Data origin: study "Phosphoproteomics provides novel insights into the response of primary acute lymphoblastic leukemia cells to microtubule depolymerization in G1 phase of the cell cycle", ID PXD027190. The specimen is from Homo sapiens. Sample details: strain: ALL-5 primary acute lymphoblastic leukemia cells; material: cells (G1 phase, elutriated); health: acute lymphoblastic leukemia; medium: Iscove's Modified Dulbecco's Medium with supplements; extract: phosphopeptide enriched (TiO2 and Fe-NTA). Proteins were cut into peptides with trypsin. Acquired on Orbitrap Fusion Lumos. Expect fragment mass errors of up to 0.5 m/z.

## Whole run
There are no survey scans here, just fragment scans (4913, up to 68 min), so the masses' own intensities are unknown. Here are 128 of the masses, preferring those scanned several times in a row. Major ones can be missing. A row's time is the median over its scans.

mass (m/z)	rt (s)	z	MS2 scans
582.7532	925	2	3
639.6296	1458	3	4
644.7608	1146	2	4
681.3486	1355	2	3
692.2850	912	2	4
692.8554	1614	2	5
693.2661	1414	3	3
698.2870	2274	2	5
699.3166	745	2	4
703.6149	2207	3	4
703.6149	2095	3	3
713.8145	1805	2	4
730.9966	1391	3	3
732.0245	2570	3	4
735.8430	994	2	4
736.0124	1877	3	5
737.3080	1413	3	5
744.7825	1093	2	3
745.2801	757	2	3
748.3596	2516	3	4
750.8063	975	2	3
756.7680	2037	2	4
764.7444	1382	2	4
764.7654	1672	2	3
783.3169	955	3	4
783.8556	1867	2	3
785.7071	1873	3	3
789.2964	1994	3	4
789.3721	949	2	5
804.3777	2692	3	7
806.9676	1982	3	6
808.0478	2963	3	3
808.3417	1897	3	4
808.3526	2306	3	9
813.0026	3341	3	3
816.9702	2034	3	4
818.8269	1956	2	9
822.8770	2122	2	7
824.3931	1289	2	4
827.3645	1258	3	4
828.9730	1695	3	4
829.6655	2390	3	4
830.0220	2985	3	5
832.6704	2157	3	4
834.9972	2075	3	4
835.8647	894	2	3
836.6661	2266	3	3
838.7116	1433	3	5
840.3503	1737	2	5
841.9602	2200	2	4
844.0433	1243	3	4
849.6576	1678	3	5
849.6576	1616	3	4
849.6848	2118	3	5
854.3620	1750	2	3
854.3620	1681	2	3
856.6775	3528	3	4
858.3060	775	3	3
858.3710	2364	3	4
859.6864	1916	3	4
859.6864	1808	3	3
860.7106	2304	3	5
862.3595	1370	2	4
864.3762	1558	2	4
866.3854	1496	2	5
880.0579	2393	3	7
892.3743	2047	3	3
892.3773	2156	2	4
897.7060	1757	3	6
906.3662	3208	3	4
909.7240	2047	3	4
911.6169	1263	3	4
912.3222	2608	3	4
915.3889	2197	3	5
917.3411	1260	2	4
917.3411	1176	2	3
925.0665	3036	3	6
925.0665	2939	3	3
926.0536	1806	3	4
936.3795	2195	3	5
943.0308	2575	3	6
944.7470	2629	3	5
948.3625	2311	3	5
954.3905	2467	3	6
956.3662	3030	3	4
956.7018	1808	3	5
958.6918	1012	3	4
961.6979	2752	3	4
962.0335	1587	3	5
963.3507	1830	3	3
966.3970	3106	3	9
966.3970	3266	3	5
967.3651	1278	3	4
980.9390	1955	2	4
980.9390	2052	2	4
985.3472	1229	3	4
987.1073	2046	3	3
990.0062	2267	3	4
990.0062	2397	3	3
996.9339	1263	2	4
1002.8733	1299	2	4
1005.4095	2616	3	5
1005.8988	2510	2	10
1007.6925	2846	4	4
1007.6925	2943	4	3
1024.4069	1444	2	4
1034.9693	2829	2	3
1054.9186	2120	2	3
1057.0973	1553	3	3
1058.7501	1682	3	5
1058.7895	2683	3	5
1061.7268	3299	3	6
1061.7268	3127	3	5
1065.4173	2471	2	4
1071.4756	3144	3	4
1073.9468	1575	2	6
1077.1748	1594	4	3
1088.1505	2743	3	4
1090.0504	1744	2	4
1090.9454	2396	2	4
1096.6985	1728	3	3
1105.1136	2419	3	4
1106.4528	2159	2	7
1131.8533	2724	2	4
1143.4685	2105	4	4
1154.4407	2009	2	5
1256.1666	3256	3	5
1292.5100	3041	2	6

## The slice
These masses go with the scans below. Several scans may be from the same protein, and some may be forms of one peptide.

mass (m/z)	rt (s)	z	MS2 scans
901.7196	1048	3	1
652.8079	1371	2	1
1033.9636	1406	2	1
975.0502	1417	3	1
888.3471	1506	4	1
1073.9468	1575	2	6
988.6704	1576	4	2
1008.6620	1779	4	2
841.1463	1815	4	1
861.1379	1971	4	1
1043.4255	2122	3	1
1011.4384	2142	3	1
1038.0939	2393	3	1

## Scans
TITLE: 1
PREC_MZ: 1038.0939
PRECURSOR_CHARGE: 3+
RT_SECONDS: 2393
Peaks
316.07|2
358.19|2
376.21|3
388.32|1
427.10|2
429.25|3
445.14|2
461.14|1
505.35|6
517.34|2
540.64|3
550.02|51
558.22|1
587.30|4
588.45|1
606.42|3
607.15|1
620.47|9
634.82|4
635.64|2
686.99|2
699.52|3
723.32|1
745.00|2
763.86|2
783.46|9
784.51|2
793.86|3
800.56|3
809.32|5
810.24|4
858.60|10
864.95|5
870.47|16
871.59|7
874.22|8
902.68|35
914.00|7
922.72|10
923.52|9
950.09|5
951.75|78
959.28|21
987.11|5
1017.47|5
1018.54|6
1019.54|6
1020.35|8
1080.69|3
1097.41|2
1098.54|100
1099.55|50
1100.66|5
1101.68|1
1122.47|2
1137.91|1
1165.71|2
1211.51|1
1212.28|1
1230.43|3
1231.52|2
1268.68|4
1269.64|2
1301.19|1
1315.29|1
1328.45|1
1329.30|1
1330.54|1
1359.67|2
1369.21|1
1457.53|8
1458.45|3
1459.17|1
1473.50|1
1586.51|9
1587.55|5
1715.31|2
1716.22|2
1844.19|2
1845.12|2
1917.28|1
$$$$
What it could be:
1. [+229.1629]-QASAS[+79.9663]Y[+79.9663]DSEEEEEGLPMSYDEK[+229.1629], outside chance, 30%
2. [+229.1629]-QASAS[+79.9663]YDS[+79.9663]EEEEEGLPMSYDEK[+229.1629], outside chance, 30%
3. [+229.1629]-QASASY[+79.9663]DS[+79.9663]EEEEEGLPMSYDEK[+229.1629], outside chance, 15%
4. [+229.1629]-QAS[+79.9663]AS[+79.9663]YDSEEEEEGLPMSYDEK[+229.1629], outside chance, 10%
5. none of these, outside chance, 15%
Too few site-determining ions to place the modification firmly.
Fragment matches under the best match: {"376.21": "y1", "505.35": "y2", "620.47": "y3", "783.46": "y4", "870.47": "y5", "1098.54": "y7", "550.02": "y7(2+)", "606.42": "y8(2+)", "1268.68": "y9", "634.82": "y9(2+)", "699.52": "y10(2+)", "429.25": "b2", "587.30": "b4", "1328.45": "b9", "1457.53": "b10", "1586.51": "b11", "793.86": "b11(2+)", "858.60": "b12(2+)", "922.72": "b13(2+)", "951.75": "b14(2+)", "1080.69": "y7-18", "1230.43": "b9-98", "745.00": "b11-98(2+)", "809.32": "b12-98(2+)", "914.00": "b13-18(2+)", "902.68": "b14-98(2+)", "959.28": "b15-98(2+)", "588.45": "b4 13C", "784.51": "y4 13C", "871.59": "y5 13C", "1099.55": "y7 13C", "1231.52": "b9-98 13C", "1269.64": "y9 13C", "1329.30": "b9 13C", "1458.45": "b10 13C", "1587.55": "b11 13C"}

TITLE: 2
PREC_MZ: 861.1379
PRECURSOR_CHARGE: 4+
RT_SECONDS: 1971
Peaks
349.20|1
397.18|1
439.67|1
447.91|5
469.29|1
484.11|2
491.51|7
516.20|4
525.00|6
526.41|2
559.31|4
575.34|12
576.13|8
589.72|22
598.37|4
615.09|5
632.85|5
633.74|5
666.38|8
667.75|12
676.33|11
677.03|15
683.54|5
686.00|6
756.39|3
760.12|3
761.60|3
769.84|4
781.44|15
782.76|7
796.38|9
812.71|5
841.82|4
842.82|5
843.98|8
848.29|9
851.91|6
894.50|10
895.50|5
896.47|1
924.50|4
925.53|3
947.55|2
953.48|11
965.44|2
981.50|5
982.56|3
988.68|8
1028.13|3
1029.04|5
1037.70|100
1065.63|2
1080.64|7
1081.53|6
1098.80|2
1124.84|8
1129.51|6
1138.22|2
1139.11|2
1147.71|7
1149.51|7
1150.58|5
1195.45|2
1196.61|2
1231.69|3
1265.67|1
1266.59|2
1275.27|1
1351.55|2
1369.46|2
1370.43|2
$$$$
What it could be:
1. [+229.1629]-AS[+79.9663]VVDPSTESSPAPQEGSEQPASPAS[+79.9663]PLSSR, probable, 95%
Fragment matches: {"559.31": "y5", "894.50": "y8", "447.91": "y8(2+)", "981.50": "y9", "491.51": "y9(2+)", "1149.51": "y11", "575.34": "y11(2+)", "988.68": "y19(2+)", "1080.64": "y21(2+)", "666.38": "b4", "781.44": "b5", "965.44": "b7", "796.38": "y8-98", "469.29": "b3-98", "683.54": "b5-98", "895.50": "y8 13C", "982.56": "y9 13C", "1150.58": "y11 13C"}

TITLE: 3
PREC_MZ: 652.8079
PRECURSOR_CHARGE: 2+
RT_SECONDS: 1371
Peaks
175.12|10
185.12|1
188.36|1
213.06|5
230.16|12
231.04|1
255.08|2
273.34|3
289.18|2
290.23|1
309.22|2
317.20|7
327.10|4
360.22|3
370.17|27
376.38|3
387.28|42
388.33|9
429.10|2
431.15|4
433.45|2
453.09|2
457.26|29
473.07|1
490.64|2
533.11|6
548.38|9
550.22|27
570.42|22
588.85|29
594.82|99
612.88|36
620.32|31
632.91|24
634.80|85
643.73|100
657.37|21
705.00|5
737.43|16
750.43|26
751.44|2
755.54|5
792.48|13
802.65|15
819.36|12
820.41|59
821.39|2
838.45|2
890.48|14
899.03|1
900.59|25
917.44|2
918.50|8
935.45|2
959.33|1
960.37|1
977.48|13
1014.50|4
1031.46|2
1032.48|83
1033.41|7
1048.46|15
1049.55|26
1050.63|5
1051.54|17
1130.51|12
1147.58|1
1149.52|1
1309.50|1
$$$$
What it could be:
1. [+229.1629]-SAS[+79.9663]LSYPDR, secure, 98%
Fragment matches: {"175.12": "y1", "387.28": "y3", "550.22": "y4", "750.43": "y6", "317.20": "b1", "755.54": "b5", "918.50": "b6", "1130.51": "b8", "273.34": "y2-17", "620.32": "y5-17", "819.36": "y7-98", "890.48": "y8-98", "457.26": "b3-98", "570.42": "b4-98", "657.37": "b5-98", "737.43": "b5-18", "820.41": "b6-98", "900.59": "b6-18", "1032.48": "b8-98", "289.18": "a1", "360.22": "a2", "370.17": "b2-18 or y3-17", "643.73": "precursor-18(2+)", "751.44": "y6 13C", "821.39": "b6-98 13C", "1033.41": "b8-98 13C"}

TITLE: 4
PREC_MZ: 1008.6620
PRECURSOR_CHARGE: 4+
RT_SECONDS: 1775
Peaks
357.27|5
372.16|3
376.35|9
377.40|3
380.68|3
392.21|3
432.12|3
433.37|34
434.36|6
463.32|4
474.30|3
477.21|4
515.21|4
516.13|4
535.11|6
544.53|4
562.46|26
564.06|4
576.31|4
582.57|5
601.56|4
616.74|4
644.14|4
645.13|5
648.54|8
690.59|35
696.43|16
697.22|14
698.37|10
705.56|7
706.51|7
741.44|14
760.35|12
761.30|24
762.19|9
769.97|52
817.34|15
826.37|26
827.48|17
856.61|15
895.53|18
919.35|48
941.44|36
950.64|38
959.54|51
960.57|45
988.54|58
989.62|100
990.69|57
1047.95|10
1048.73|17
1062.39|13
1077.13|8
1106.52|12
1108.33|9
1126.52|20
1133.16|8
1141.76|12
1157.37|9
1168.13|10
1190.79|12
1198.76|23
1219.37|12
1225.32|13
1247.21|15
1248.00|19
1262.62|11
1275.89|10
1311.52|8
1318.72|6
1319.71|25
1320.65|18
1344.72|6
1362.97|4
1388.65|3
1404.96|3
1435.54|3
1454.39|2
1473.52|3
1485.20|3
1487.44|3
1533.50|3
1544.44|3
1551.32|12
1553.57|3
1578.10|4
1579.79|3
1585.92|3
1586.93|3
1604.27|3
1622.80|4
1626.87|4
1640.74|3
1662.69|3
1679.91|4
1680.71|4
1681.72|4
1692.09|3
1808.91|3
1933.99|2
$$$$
What it could be:
1. [+229.1629]-EGGGDS[+79.9663]SASS[+79.9663]PTEEEQEQGEIGAC[+57.0215]SDEGTAQEGK[+229.1629], outside chance, 35%
2. [+229.1629]-EGGGDSS[+79.9663]ASS[+79.9663]PTEEEQEQGEIGAC[+57.0215]SDEGTAQEGK[+229.1629], outside chance, 30%
3. [+229.1629]-EGGGDSSAS[+79.9663]S[+79.9663]PTEEEQEQGEIGAC[+57.0215]SDEGTAQEGK[+229.1629], outside chance, 10%
4. [+229.1629]-EGGGDS[+79.9663]SAS[+79.9663]SPTEEEQEQGEIGAC[+57.0215]SDEGTAQEGK[+229.1629], outside chance, 5%
5. none of these, outside chance, 20%
Too few site-determining ions to place the modification firmly.
Fragment matches under the best match: {"376.35": "y1", "433.37": "y2", "562.46": "y3", "690.59": "y4", "761.30": "y5", "919.35": "y7", "1048.73": "y8", "582.57": "y9(2+)", "741.44": "y12(2+)", "769.97": "y13(2+)", "1047.95": "y18(2+)", "1404.96": "y24(2+)", "1808.91": "y32(2+)", "1275.89": "b22(2+)", "1311.52": "b23(2+)", "1585.92": "b28(2+)", "544.53": "y3-18", "959.54": "b9-98", "856.61": "b15-98(2+)", "1198.76": "b21-98(2+)", "1262.62": "b23-98(2+)", "1622.80": "b30-98(2+)", "1126.52": "b10-98 or b19(2+)", "377.40": "y1 13C", "434.36": "y2 13C", "762.19": "y5 13C"}

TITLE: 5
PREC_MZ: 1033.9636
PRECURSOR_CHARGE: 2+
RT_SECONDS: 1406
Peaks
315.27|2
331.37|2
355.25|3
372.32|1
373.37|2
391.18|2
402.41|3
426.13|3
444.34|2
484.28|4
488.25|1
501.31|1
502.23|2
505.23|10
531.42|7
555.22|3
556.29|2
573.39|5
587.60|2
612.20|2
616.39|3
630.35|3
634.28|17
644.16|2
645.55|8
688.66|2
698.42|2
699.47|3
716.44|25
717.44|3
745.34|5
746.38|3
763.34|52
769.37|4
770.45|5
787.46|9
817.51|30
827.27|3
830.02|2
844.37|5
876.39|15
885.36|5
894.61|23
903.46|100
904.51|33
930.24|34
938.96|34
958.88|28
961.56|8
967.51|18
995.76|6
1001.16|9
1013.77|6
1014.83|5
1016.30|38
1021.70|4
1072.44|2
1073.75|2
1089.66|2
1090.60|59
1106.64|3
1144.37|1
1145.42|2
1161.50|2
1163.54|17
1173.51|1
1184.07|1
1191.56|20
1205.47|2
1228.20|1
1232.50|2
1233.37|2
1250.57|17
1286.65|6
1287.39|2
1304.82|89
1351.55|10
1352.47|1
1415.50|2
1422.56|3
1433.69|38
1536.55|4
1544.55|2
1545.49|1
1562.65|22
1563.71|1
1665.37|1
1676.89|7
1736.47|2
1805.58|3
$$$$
What it could be:
1. [+229.1629]-TAENATSGETLEENEAGD, secure, 99%
Fragment matches: {"391.18": "y4", "505.23": "y5", "634.28": "y6", "763.34": "y7", "876.39": "y8", "1106.64": "y10", "1163.54": "y11", "1250.57": "y12", "1351.55": "y13", "1422.56": "y14", "1536.55": "y15", "402.41": "b2", "531.42": "b3", "716.44": "b5", "817.51": "b6", "961.56": "b8", "1090.60": "b9", "1191.56": "b10", "1304.82": "b11", "1433.69": "b12", "1562.65": "b13", "1676.89": "b14", "616.39": "y6-18", "745.34": "y7-18", "1145.42": "y11-18", "1232.50": "y12-18", "698.42": "b5-18", "699.47": "b5-17", "1286.65": "b11-18", "717.44": "b5 13C", "1233.37": "y12-18 13C", "1352.47": "y13 13C", "1563.71": "b13 13C"}

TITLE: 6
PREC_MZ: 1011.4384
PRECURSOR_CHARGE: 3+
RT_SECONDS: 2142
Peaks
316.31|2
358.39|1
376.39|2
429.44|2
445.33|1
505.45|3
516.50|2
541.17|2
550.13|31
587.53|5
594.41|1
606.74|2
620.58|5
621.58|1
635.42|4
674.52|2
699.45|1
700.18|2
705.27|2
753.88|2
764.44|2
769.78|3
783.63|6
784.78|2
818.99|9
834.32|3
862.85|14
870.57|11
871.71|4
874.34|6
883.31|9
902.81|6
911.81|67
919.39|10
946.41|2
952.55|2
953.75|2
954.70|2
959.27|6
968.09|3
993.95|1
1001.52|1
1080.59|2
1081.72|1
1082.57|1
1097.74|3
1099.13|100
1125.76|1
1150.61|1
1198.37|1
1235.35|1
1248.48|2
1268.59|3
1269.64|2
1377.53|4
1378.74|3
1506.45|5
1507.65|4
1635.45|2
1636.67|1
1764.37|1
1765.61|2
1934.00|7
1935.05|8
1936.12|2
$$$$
What it could be:
1. [+229.1629]-QASASYDS[+79.9663]EEEEEGLPMSYDEK[+229.1629], probable, 90%
2. [+229.1629]-QASASY[+79.9663]DSEEEEEGLPMSYDEK[+229.1629], outside chance, 5%
Too few site-determining ions to place the modification firmly.
Fragment matches under the best match: {"505.45": "y2", "620.58": "y3", "783.63": "y4", "870.57": "y5", "550.13": "y7(2+)", "606.74": "y8(2+)", "1268.59": "y9", "429.44": "b2", "587.53": "b4", "1377.53": "b10", "883.31": "b13(2+)", "911.81": "b14(2+)", "1080.59": "y7-18", "769.78": "b12-98(2+)", "834.32": "b13-98(2+)", "862.85": "b14-98(2+)", "919.39": "b15-98(2+)", "959.27": "b15-18(2+)", "1934.00": "b16-98", "621.58": "y3 13C", "784.78": "y4 13C", "871.71": "y5 13C", "1081.72": "y7-18 13C", "1269.64": "y9 13C"}

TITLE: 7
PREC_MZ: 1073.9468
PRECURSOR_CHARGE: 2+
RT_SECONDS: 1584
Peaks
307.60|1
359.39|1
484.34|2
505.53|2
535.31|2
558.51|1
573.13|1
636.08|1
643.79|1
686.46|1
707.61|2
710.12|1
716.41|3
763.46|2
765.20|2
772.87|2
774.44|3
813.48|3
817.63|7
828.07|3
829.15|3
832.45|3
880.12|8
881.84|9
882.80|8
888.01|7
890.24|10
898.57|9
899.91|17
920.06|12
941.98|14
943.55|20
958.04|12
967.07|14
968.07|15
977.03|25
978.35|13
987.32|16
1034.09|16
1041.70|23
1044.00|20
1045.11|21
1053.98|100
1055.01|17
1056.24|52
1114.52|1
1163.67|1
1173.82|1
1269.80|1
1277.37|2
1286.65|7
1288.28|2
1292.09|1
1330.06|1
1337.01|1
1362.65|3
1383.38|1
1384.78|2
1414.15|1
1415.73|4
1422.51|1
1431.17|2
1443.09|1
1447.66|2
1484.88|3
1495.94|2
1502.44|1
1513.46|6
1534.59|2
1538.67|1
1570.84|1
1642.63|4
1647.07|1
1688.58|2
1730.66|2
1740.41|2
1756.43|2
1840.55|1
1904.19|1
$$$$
Relative to scan 5, the neutral mass is about 79.97 Da heavier. Shared peaks include that scan's b5, b6, y5 and y7. Shifted by that mass: that scan's b8 to 1041.70, b13 to 1642.63.
What it could be:
1. [+229.1629]-TAENATS[+79.9663]GETLEENEAGD, probable, 95%
Fragment matches: {"505.53": "y5", "763.46": "y7", "716.41": "b5", "817.63": "b6", "1041.70": "b8", "1642.63": "b13", "1484.88": "y14-18", "943.55": "b8-98", "1173.82": "b10-98", "1286.65": "b11-98", "1415.73": "b12-98"}

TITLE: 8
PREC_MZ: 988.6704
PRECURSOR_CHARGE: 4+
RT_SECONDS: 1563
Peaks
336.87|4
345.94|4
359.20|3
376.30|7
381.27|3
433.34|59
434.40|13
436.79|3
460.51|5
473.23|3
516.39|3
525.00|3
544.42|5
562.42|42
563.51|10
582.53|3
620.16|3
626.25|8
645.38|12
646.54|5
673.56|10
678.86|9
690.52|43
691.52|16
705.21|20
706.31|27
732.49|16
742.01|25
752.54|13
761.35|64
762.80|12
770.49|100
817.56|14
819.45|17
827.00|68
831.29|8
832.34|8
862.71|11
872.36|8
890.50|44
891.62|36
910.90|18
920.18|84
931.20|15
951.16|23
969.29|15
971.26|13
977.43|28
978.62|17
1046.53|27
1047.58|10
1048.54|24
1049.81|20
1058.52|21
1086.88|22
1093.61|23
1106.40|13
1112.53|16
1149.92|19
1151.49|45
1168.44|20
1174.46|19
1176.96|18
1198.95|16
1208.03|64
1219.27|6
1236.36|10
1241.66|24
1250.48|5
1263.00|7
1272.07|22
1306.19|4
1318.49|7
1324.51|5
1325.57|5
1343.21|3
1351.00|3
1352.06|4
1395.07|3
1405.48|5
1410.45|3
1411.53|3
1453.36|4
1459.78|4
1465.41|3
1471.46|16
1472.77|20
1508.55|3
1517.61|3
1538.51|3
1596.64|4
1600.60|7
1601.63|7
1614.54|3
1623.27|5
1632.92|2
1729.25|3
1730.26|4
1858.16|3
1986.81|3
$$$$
What it could be:
1. [+229.1629]-EGGGDSSASS[+79.9663]PTEEEQEQGEIGAC[+57.0215]SDEGTAQEGK[+229.1629], probable, 95%
Fragment matches: {"376.30": "y1", "433.34": "y2", "562.42": "y3", "690.52": "y4", "345.94": "y4(2+)", "761.35": "y5", "381.27": "y5(2+)", "862.71": "y6", "460.51": "y7(2+)", "1048.54": "y8", "525.00": "y8(2+)", "582.53": "y9(2+)", "1250.48": "y10", "1176.96": "y20(2+)", "359.20": "b1", "473.23": "b3", "645.38": "b5", "732.49": "b6", "819.45": "b7", "890.50": "b8", "977.43": "b9", "1471.46": "b13", "1600.60": "b14", "1986.81": "b17", "1086.88": "b19(2+)", "1236.36": "b22(2+)", "1395.07": "b25(2+)", "544.42": "y3-18", "872.36": "b8-18", "1046.53": "b10-98", "1324.51": "b12-18", "434.40": "y2 13C", "563.51": "y3 13C", "646.54": "b5 13C", "691.52": "y4 13C", "978.62": "b9 13C", "1047.58": "b10-98 13C"}

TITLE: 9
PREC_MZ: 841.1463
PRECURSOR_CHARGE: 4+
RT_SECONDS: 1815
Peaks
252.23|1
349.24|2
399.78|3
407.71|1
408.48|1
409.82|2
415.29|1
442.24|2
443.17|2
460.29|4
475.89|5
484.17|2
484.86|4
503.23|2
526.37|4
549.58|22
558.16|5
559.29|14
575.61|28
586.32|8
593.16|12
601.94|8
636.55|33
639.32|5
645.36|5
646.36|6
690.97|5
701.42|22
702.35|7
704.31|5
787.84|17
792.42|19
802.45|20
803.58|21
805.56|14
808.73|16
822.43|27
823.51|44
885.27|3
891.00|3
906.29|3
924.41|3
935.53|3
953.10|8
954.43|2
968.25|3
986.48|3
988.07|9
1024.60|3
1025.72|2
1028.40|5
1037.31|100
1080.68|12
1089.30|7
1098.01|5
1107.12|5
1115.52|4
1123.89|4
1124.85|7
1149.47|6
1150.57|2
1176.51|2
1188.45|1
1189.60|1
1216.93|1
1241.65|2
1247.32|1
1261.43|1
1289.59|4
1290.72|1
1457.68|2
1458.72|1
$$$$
Against scan 2, the neutral mass is about 79.97 Da lighter. Shared peaks include scan 2's y5, y11, y11(2+) and y21(2+). Shifted by that mass: scan 2's b4 to 586.32, b5 to 701.42.
What it could be:
1. [+229.1629]-ASVVDPSTESSPAPQEGSEQPAS[+79.9663]PASPLSSR, probable, 95%
Fragment matches: {"349.24": "y3", "559.29": "y5", "646.36": "y6", "1149.47": "y11", "575.61": "y11(2+)", "639.32": "y12(2+)", "953.10": "y18(2+)", "1037.31": "y20(2+)", "1080.68": "y21(2+)", "1123.89": "y22(2+)", "586.32": "b4", "701.42": "b5", "986.48": "b8", "1115.52": "b9", "1289.59": "b11", "1457.68": "b13", "1107.12": "b20(2+)", "954.43": "y10-98", "526.37": "y11-98(2+)", "988.07": "y20-98(2+)", "1098.01": "b20-18(2+)", "702.35": "b5 13C", "1150.57": "y11 13C", "1290.72": "b11 13C", "1458.72": "b13 13C"}

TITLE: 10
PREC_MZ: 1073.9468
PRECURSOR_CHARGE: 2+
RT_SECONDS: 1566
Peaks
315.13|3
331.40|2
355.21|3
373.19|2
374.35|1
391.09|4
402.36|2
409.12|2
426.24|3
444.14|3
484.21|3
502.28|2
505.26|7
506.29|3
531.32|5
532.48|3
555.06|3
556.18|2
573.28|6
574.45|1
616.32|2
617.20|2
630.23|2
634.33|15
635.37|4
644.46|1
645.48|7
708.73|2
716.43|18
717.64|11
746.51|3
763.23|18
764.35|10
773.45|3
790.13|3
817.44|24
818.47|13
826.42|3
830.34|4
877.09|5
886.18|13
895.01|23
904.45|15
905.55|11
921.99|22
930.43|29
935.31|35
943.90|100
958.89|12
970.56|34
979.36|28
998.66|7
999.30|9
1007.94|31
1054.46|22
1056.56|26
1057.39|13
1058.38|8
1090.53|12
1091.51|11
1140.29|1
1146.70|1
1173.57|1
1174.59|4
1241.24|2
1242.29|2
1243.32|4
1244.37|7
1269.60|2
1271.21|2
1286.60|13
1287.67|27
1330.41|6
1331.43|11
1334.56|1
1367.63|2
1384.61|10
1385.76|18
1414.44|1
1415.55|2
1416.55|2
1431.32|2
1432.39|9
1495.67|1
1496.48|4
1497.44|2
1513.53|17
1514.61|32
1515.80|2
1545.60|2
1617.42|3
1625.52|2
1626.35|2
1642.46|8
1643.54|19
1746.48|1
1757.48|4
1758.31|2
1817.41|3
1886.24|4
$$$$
The same precursor as scan 7 and at about the same time. A modification may sit on another residue here, which would move the fragments between the two sites. Shared peaks include scan 7's b5, b6, y5 and y7.
What it could be:
1. [+229.1629]-TAENATSGET[+79.9663]LEENEAGD, probable, 95%
Fragment matches: {"391.09": "y4", "505.26": "y5", "634.33": "y6", "763.23": "y7", "1057.39": "y9", "1243.32": "y11", "1330.41": "y12", "331.40": "b1", "531.32": "b3", "645.48": "b4", "716.43": "b5", "817.44": "b6", "904.45": "b7", "1090.53": "b9", "1384.61": "b11", "1513.53": "b12", "617.20": "y6-17", "1173.57": "b10-98", "1286.60": "b11-98", "1367.63": "b11-17", "1495.67": "b12-18", "506.29": "y5 13C", "635.37": "y6 13C", "764.35": "y7 13C", "818.47": "b6 13C", "1058.38": "y9 13C"}

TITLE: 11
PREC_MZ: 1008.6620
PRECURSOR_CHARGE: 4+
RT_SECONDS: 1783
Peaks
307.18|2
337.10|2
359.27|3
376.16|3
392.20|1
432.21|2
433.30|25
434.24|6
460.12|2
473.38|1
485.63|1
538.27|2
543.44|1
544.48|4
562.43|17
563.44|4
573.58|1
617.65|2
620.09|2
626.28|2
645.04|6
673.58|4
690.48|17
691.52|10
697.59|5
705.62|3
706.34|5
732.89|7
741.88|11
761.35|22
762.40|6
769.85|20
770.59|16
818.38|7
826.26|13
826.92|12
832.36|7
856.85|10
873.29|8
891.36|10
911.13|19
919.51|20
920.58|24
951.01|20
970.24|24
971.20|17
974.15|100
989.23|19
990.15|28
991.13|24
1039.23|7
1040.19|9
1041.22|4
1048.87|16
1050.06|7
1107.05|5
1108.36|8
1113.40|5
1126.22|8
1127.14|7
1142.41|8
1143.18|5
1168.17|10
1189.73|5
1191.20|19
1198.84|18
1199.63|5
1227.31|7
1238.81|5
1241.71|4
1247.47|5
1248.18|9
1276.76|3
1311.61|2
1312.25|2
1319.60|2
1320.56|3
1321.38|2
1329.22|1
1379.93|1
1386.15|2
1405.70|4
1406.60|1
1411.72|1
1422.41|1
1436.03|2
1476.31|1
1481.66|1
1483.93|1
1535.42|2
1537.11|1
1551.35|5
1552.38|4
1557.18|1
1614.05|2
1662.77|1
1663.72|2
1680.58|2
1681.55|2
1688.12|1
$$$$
What it could be:
1. [+229.1629]-EGGGDS[+79.9663]SASS[+79.9663]PTEEEQEQGEIGAC[+57.0215]SDEGTAQEGK[+229.1629], outside chance, 30%
2. [+229.1629]-EGGGDSS[+79.9663]ASS[+79.9663]PTEEEQEQGEIGAC[+57.0215]SDEGTAQEGK[+229.1629], outside chance, 25%
3. [+229.1629]-EGGGDS[+79.9663]SAS[+79.9663]SPTEEEQEQGEIGAC[+57.0215]SDEGTAQEGK[+229.1629], outside chance, 10%
4. [+229.1629]-EGGGDSSAS[+79.9663]S[+79.9663]PTEEEQEQGEIGAC[+57.0215]SDEGTAQEGK[+229.1629], outside chance, 10%
5. none of these, outside chance, 25%
Too few site-determining ions to place the modification firmly.
Fragment matches under the best match: {"376.16": "y1", "433.30": "y2", "562.43": "y3", "690.48": "y4", "761.35": "y5", "919.51": "y7", "769.85": "y13(2+)", "891.36": "y15(2+)", "970.24": "b8", "1680.58": "b14", "1191.20": "b20(2+)", "1247.47": "b21(2+)", "544.48": "y3-18", "974.15": "y17-18(2+)", "920.58": "b16-98(2+)", "1048.87": "b18-98(2+)", "1142.41": "b20-98(2+)", "1198.84": "b21-98(2+)", "1227.31": "b22-98(2+)", "1126.22": "b19(2+) or b10-98", "434.24": "y2 13C", "563.44": "y3 13C", "691.52": "y4 13C", "762.40": "y5 13C", "971.20": "b8 13C", "1681.55": "b14 13C"}

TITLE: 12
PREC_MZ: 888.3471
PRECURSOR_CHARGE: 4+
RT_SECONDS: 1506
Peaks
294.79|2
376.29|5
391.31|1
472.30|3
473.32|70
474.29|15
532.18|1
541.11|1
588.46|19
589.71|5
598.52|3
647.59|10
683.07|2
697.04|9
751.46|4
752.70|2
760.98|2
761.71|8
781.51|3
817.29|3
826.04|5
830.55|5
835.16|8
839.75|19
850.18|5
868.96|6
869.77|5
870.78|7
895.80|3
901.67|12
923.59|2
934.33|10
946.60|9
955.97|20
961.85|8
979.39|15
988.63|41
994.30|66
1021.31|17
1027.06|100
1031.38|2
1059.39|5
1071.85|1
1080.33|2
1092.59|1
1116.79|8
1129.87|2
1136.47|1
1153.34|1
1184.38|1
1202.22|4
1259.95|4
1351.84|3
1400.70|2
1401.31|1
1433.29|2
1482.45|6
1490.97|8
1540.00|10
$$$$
What it could be:
1. [+229.1629]-HNQGDS[+79.9663]DDDVEETHPMDGNDS[+79.9663]DYDPK[+229.1629], probable, 90%
2. [+229.1629]-HNQGDS[+79.9663]DDDVEETHPMDGNDSDY[+79.9663]DPK[+229.1629], outside chance, 10%
Too few site-determining ions to place the modification firmly.
Fragment matches under the best match: {"376.29": "y1", "473.32": "y2", "588.46": "y3", "751.46": "y4", "781.51": "b5", "589.71": "b8(2+)", "697.04": "b10(2+)", "761.71": "b11(2+)", "826.04": "b12(2+)", "1116.79": "b17(2+)", "1202.22": "b19(2+)", "934.33": "b22(3+)", "988.63": "b23(3+)", "1540.00": "b24(2+)", "1027.06": "b24(3+)", "598.52": "b9-98(2+)", "1351.84": "b22-98(2+)", "1433.29": "b23-98(2+)", "955.97": "b23-98(3+)", "1490.97": "b24-98(2+)", "994.30": "b24-98(3+)", "647.59": "b9(2+) or b10-98(2+)", "901.67": "b22-98(3+) or y14-98(2+)", "474.29": "y2 13C"}

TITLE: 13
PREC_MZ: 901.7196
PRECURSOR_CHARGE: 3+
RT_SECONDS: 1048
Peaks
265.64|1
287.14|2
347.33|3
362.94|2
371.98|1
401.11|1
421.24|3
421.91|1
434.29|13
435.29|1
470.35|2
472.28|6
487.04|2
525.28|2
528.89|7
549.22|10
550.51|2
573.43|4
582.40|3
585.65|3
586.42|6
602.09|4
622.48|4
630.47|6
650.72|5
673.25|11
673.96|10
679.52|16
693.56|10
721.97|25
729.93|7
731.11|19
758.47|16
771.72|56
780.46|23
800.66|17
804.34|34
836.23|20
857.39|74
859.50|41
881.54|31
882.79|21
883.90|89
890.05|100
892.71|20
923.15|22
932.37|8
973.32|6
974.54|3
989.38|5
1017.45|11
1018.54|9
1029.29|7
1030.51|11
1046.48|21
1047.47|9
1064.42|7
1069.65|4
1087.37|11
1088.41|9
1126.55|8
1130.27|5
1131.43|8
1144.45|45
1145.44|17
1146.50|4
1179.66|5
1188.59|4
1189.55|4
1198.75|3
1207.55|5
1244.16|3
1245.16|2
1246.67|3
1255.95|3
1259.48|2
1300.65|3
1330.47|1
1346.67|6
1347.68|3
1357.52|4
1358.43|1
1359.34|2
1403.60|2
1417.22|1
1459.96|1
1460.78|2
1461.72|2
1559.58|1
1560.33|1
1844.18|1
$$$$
What it could be:
1. [+229.1629]-GGGAGGSSVGTGGGGTGGVGGGAGS[+79.9663]EDSGDR, secure, 98%
Fragment matches: {"347.33": "y3", "434.29": "y4", "549.22": "y5", "973.32": "y9", "1030.51": "y10", "1087.37": "y11", "1144.45": "y12", "622.48": "y13(2+)", "1300.65": "y14", "650.72": "y14(2+)", "1357.52": "y15", "679.52": "y15(2+)", "729.93": "y16(2+)", "758.47": "y17(2+)", "923.15": "y22(2+)", "472.28": "b4", "586.42": "b6", "673.25": "b7", "859.50": "b9", "1017.45": "b11", "1188.59": "b14", "1346.67": "b16", "673.96": "b16(2+)", "1403.60": "b17", "1460.78": "b18", "731.11": "b18(2+)", "780.46": "b19(2+)", "1207.55": "b29(2+)", "804.34": "y8-98", "932.37": "y10-98", "989.38": "y11-98", "1046.48": "y12-98", "573.43": "y13-98(2+)", "602.09": "y14-98(2+)", "1259.48": "y15-98", "630.47": "y15-98(2+)", "693.56": "b17-18(2+)", "721.97": "b18-18(2+)", "771.72": "b19-18(2+)", "892.71": "b23-18(2+)", "1029.29": "b26-98(2+)", "1130.27": "b28-98(2+)", "1198.75": "b29-18(2+)", "1131.43": "y29-98(2+) or b13", "435.29": "y4 13C", "1018.54": "b11 13C", "1047.47": "y12-98 13C", "1088.41": "y11 13C", "1347.68": "b16 13C", "1358.43": "y15 13C"}

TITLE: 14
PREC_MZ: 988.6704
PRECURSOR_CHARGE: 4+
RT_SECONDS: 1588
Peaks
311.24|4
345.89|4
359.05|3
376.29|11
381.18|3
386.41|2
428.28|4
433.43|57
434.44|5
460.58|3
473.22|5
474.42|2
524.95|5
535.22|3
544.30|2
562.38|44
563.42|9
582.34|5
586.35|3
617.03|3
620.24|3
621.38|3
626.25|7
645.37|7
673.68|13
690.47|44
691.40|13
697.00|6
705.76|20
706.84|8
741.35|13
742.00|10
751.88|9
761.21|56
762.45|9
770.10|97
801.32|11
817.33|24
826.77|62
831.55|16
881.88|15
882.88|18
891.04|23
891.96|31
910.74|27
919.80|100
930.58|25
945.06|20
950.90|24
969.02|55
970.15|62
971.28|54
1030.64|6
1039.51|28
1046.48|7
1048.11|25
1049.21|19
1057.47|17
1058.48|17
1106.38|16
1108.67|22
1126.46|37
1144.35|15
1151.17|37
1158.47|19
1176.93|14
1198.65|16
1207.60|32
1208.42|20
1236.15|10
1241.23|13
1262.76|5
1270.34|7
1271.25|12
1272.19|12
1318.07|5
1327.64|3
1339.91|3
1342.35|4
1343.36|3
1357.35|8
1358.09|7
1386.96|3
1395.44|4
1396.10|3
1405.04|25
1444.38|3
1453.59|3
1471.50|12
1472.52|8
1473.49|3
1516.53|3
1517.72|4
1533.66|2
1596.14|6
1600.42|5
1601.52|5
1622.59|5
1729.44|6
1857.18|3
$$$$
The same precursor as scan 8 and at about the same time. A modification may sit on another residue here, which would move the fragments between the two sites. Shared peaks include scan 8's y2, y3, y4, y4(2+), y5, y8(2+), y9(2+) and y20(2+).
What it could be:
1. [+229.1629]-EGGGDS[+79.9663]SASSPTEEEQEQGEIGAC[+57.0215]SDEGTAQEGK[+229.1629], uncertain, 55%
2. [+229.1629]-EGGGDSS[+79.9663]ASSPTEEEQEQGEIGAC[+57.0215]SDEGTAQEGK[+229.1629], outside chance, 35%
3. [+229.1629]-EGGGDSSASS[+79.9663]PTEEEQEQGEIGAC[+57.0215]SDEGTAQEGK[+229.1629], outside chance, 5%
Too few site-determining ions to place the modification firmly.
Fragment matches under the best match: {"376.29": "y1", "433.43": "y2", "562.38": "y3", "690.47": "y4", "345.89": "y4(2+)", "761.21": "y5", "524.95": "y8(2+)", "582.34": "y9(2+)", "705.76": "y11(2+)", "741.35": "y12(2+)", "770.10": "y13(2+)", "826.77": "y14(2+)", "891.04": "y15(2+)", "1048.11": "y18(2+)", "1176.93": "y20(2+)", "1241.23": "y21(2+)", "1405.04": "y24(2+)", "473.22": "b3", "645.37": "b5", "970.15": "b8", "1057.47": "b9", "1144.35": "b10", "1471.50": "b13", "1151.17": "b20(2+)", "1207.60": "b21(2+)", "1236.15": "b22(2+)", "1596.14": "b29(2+)", "544.30": "y3-18", "1030.64": "y8-18", "801.32": "b7-98", "1046.48": "b10-98", "1126.46": "b10-18", "1453.59": "b13-18", "945.06": "b17-98(2+)", "1158.47": "b21-98(2+)", "1198.65": "b21-18(2+)", "1262.76": "b23-18(2+)", "919.80": "y7 or y16(2+)", "434.44": "y2 13C", "563.42": "y3 13C", "691.40": "y4 13C", "1472.52": "b13 13C"}

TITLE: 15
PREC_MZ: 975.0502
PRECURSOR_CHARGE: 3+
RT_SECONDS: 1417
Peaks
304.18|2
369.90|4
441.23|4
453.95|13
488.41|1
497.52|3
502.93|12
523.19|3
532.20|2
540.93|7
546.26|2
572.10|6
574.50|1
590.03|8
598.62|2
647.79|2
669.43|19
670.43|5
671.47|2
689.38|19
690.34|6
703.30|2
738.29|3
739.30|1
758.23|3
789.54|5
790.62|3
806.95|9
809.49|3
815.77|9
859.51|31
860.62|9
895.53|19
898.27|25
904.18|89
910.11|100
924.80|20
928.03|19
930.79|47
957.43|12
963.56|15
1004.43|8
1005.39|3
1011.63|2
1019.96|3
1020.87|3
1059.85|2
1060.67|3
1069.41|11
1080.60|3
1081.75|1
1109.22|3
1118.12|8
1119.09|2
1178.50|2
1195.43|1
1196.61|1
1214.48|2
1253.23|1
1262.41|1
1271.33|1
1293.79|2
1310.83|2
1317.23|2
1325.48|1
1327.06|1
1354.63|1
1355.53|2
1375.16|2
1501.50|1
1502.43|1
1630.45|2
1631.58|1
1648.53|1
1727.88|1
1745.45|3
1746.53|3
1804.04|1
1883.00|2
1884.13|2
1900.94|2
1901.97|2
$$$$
What it could be:
1. [+229.1629]-VSTGDTS[+79.9663]PC[+57.0215]GTEEDSSPAS[+79.9663]PMHER, favoured, 75%
2. [+229.1629]-VSTGDTS[+79.9663]PC[+57.0215]GTEEDSS[+79.9663]PASPMHER, outside chance, 20%
Too few site-determining ions to place the modification firmly.
Fragment matches under the best match: {"441.23": "y3", "669.43": "y5", "1004.43": "y8", "502.93": "y8(2+)", "590.03": "y10(2+)", "1118.12": "y19(2+)", "689.38": "b5", "957.43": "b7", "1214.48": "b9", "815.77": "b13(2+)", "738.29": "y6-98", "369.90": "y6-98(2+)", "809.49": "y7-98", "453.95": "y8-98(2+)", "497.52": "y9-98(2+)", "1080.60": "y10-98", "540.93": "y10-98(2+)", "859.51": "b7-98", "670.43": "y5 13C", "690.34": "b5 13C", "739.30": "y6-98 13C", "860.62": "b7-98 13C", "1005.39": "y8 13C", "1081.75": "y10-98 13C"}

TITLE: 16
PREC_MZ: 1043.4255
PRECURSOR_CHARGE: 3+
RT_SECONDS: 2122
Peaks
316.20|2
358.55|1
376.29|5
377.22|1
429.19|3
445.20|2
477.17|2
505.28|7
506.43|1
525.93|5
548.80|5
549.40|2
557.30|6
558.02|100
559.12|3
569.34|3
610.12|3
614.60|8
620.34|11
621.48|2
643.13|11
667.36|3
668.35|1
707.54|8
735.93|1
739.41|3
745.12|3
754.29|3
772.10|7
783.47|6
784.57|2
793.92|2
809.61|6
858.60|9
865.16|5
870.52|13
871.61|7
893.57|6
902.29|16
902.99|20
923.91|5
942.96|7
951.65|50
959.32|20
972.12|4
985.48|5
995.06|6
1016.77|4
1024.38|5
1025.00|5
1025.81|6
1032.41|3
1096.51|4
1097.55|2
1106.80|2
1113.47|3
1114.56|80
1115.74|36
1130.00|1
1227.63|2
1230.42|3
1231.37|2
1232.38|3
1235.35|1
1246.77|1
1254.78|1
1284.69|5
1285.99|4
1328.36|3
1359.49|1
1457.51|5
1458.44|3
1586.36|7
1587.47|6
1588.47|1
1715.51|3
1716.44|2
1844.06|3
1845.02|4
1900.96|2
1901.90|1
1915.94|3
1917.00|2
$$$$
Against scan 6, this peptide measures about 95.96 Da heavier. Recurring here: scan 6's b2, y2, y3, y4 and y5.
What it could be:
1. [+229.1629]-QAS[+79.9663]ASYDS[+79.9663]EEEEEGLPM[+15.9949]SYDEK[+229.1629], favoured, 65%
2. [+229.1629]-QAS[+79.9663]ASY[+79.9663]DSEEEEEGLPM[+15.9949]SYDEK[+229.1629], outside chance, 15%
3. [+229.1629]-QASAS[+79.9663]YDS[+79.9663]EEEEEGLPM[+15.9949]SYDEK[+229.1629], outside chance, 5%
4. [+229.1629]-QAS[+79.9663]AS[+79.9663]YDSEEEEEGLPM[+15.9949]SYDEK[+229.1629], outside chance, 5%
Too few site-determining ions to place the modification firmly.
Fragment matches under the best match: {"376.29": "y1", "505.28": "y2", "620.34": "y3", "783.47": "y4", "870.52": "y5", "1114.56": "y7", "558.02": "y7(2+)", "1227.63": "y8", "1284.69": "y9", "643.13": "y9(2+)", "707.54": "y10(2+)", "772.10": "y11(2+)", "429.19": "b2", "667.36": "b4", "754.29": "b5", "1032.41": "b7", "1457.51": "b10", "793.92": "b11(2+)", "1715.51": "b12", "858.60": "b12(2+)", "951.65": "b14(2+)", "1096.51": "y7-18", "569.34": "b4-98", "1230.42": "b9-98", "1359.49": "b10-98", "902.29": "b14-98(2+)", "959.32": "b15-98(2+)", "377.22": "y1 13C", "506.43": "y2 13C", "621.48": "y3 13C", "668.35": "b4 13C", "784.57": "y4 13C", "871.61": "y5 13C", "1097.55": "y7-18 13C", "1115.74": "y7 13C", "1231.37": "b9-98 13C", "1458.44": "b10 13C", "1716.44": "b12 13C"}

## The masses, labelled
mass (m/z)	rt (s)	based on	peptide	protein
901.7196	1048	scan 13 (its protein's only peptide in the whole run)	[+229.1629]-GGGAGGSSVGTGGGGTGGVGGGAGS[+79.9663]EDSGDR	RING1 (rests on one peptide)
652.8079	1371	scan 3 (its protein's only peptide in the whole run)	[+229.1629]-SAS[+79.9663]LSYPDR	CNNM4 (rests on one peptide)
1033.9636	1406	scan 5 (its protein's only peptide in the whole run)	[+229.1629]-TAENATSGETLEENEAGD	PA2G4 (rests on one peptide)
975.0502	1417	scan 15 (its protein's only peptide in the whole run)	[+229.1629]-VSTGDTS[+79.9663]PC[+57.0215]GTEEDSSPAS[+79.9663]PMHER (site uncertain)	KIAA0930 (rests on one peptide)
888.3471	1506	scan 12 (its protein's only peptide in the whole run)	[+229.1629]-HNQGDS[+79.9663]DDDVEETHPMDGNDS[+79.9663]DYDPK[+229.1629] (site uncertain)	RCOR3 (rests on one peptide)
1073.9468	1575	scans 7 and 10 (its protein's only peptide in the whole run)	[+229.1629]-TAENATSGET[+79.9663]LEENEAGD	PA2G4 (rests on one peptide)
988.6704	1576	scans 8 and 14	[+229.1629]-EGGGDSSASS[+79.9663]PTEEEQEQGEIGAC[+57.0215]SDEGTAQEGK[+229.1629]	MARCKSL1
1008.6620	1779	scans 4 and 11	[+229.1629]-EGGGDS[+79.9663]SASS[+79.9663]PTEEEQEQGEIGAC[+57.0215]SDEGTAQEGK[+229.1629] (site uncertain)	MARCKSL1
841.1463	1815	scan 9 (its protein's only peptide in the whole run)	[+229.1629]-ASVVDPSTESSPAPQEGSEQPAS[+79.9663]PASPLSSR	TBC1D9B (rests on one peptide)
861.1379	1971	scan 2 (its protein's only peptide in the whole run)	[+229.1629]-AS[+79.9663]VVDPSTESSPAPQEGSEQPASPAS[+79.9663]PLSSR	TBC1D9B (rests on one peptide)
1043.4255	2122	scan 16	[+229.1629]-QAS[+79.9663]ASYDS[+79.9663]EEEEEGLPM[+15.9949]SYDEK[+229.1629] (site uncertain)	BRD3
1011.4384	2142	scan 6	[+229.1629]-QASASYDS[+79.9663]EEEEEGLPMSYDEK[+229.1629] (site uncertain)	BRD3
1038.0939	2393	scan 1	[+229.1629]-QASAS[+79.9663]Y[+79.9663]DSEEEEEGLPMSYDEK[+229.1629] (site uncertain)	BRD3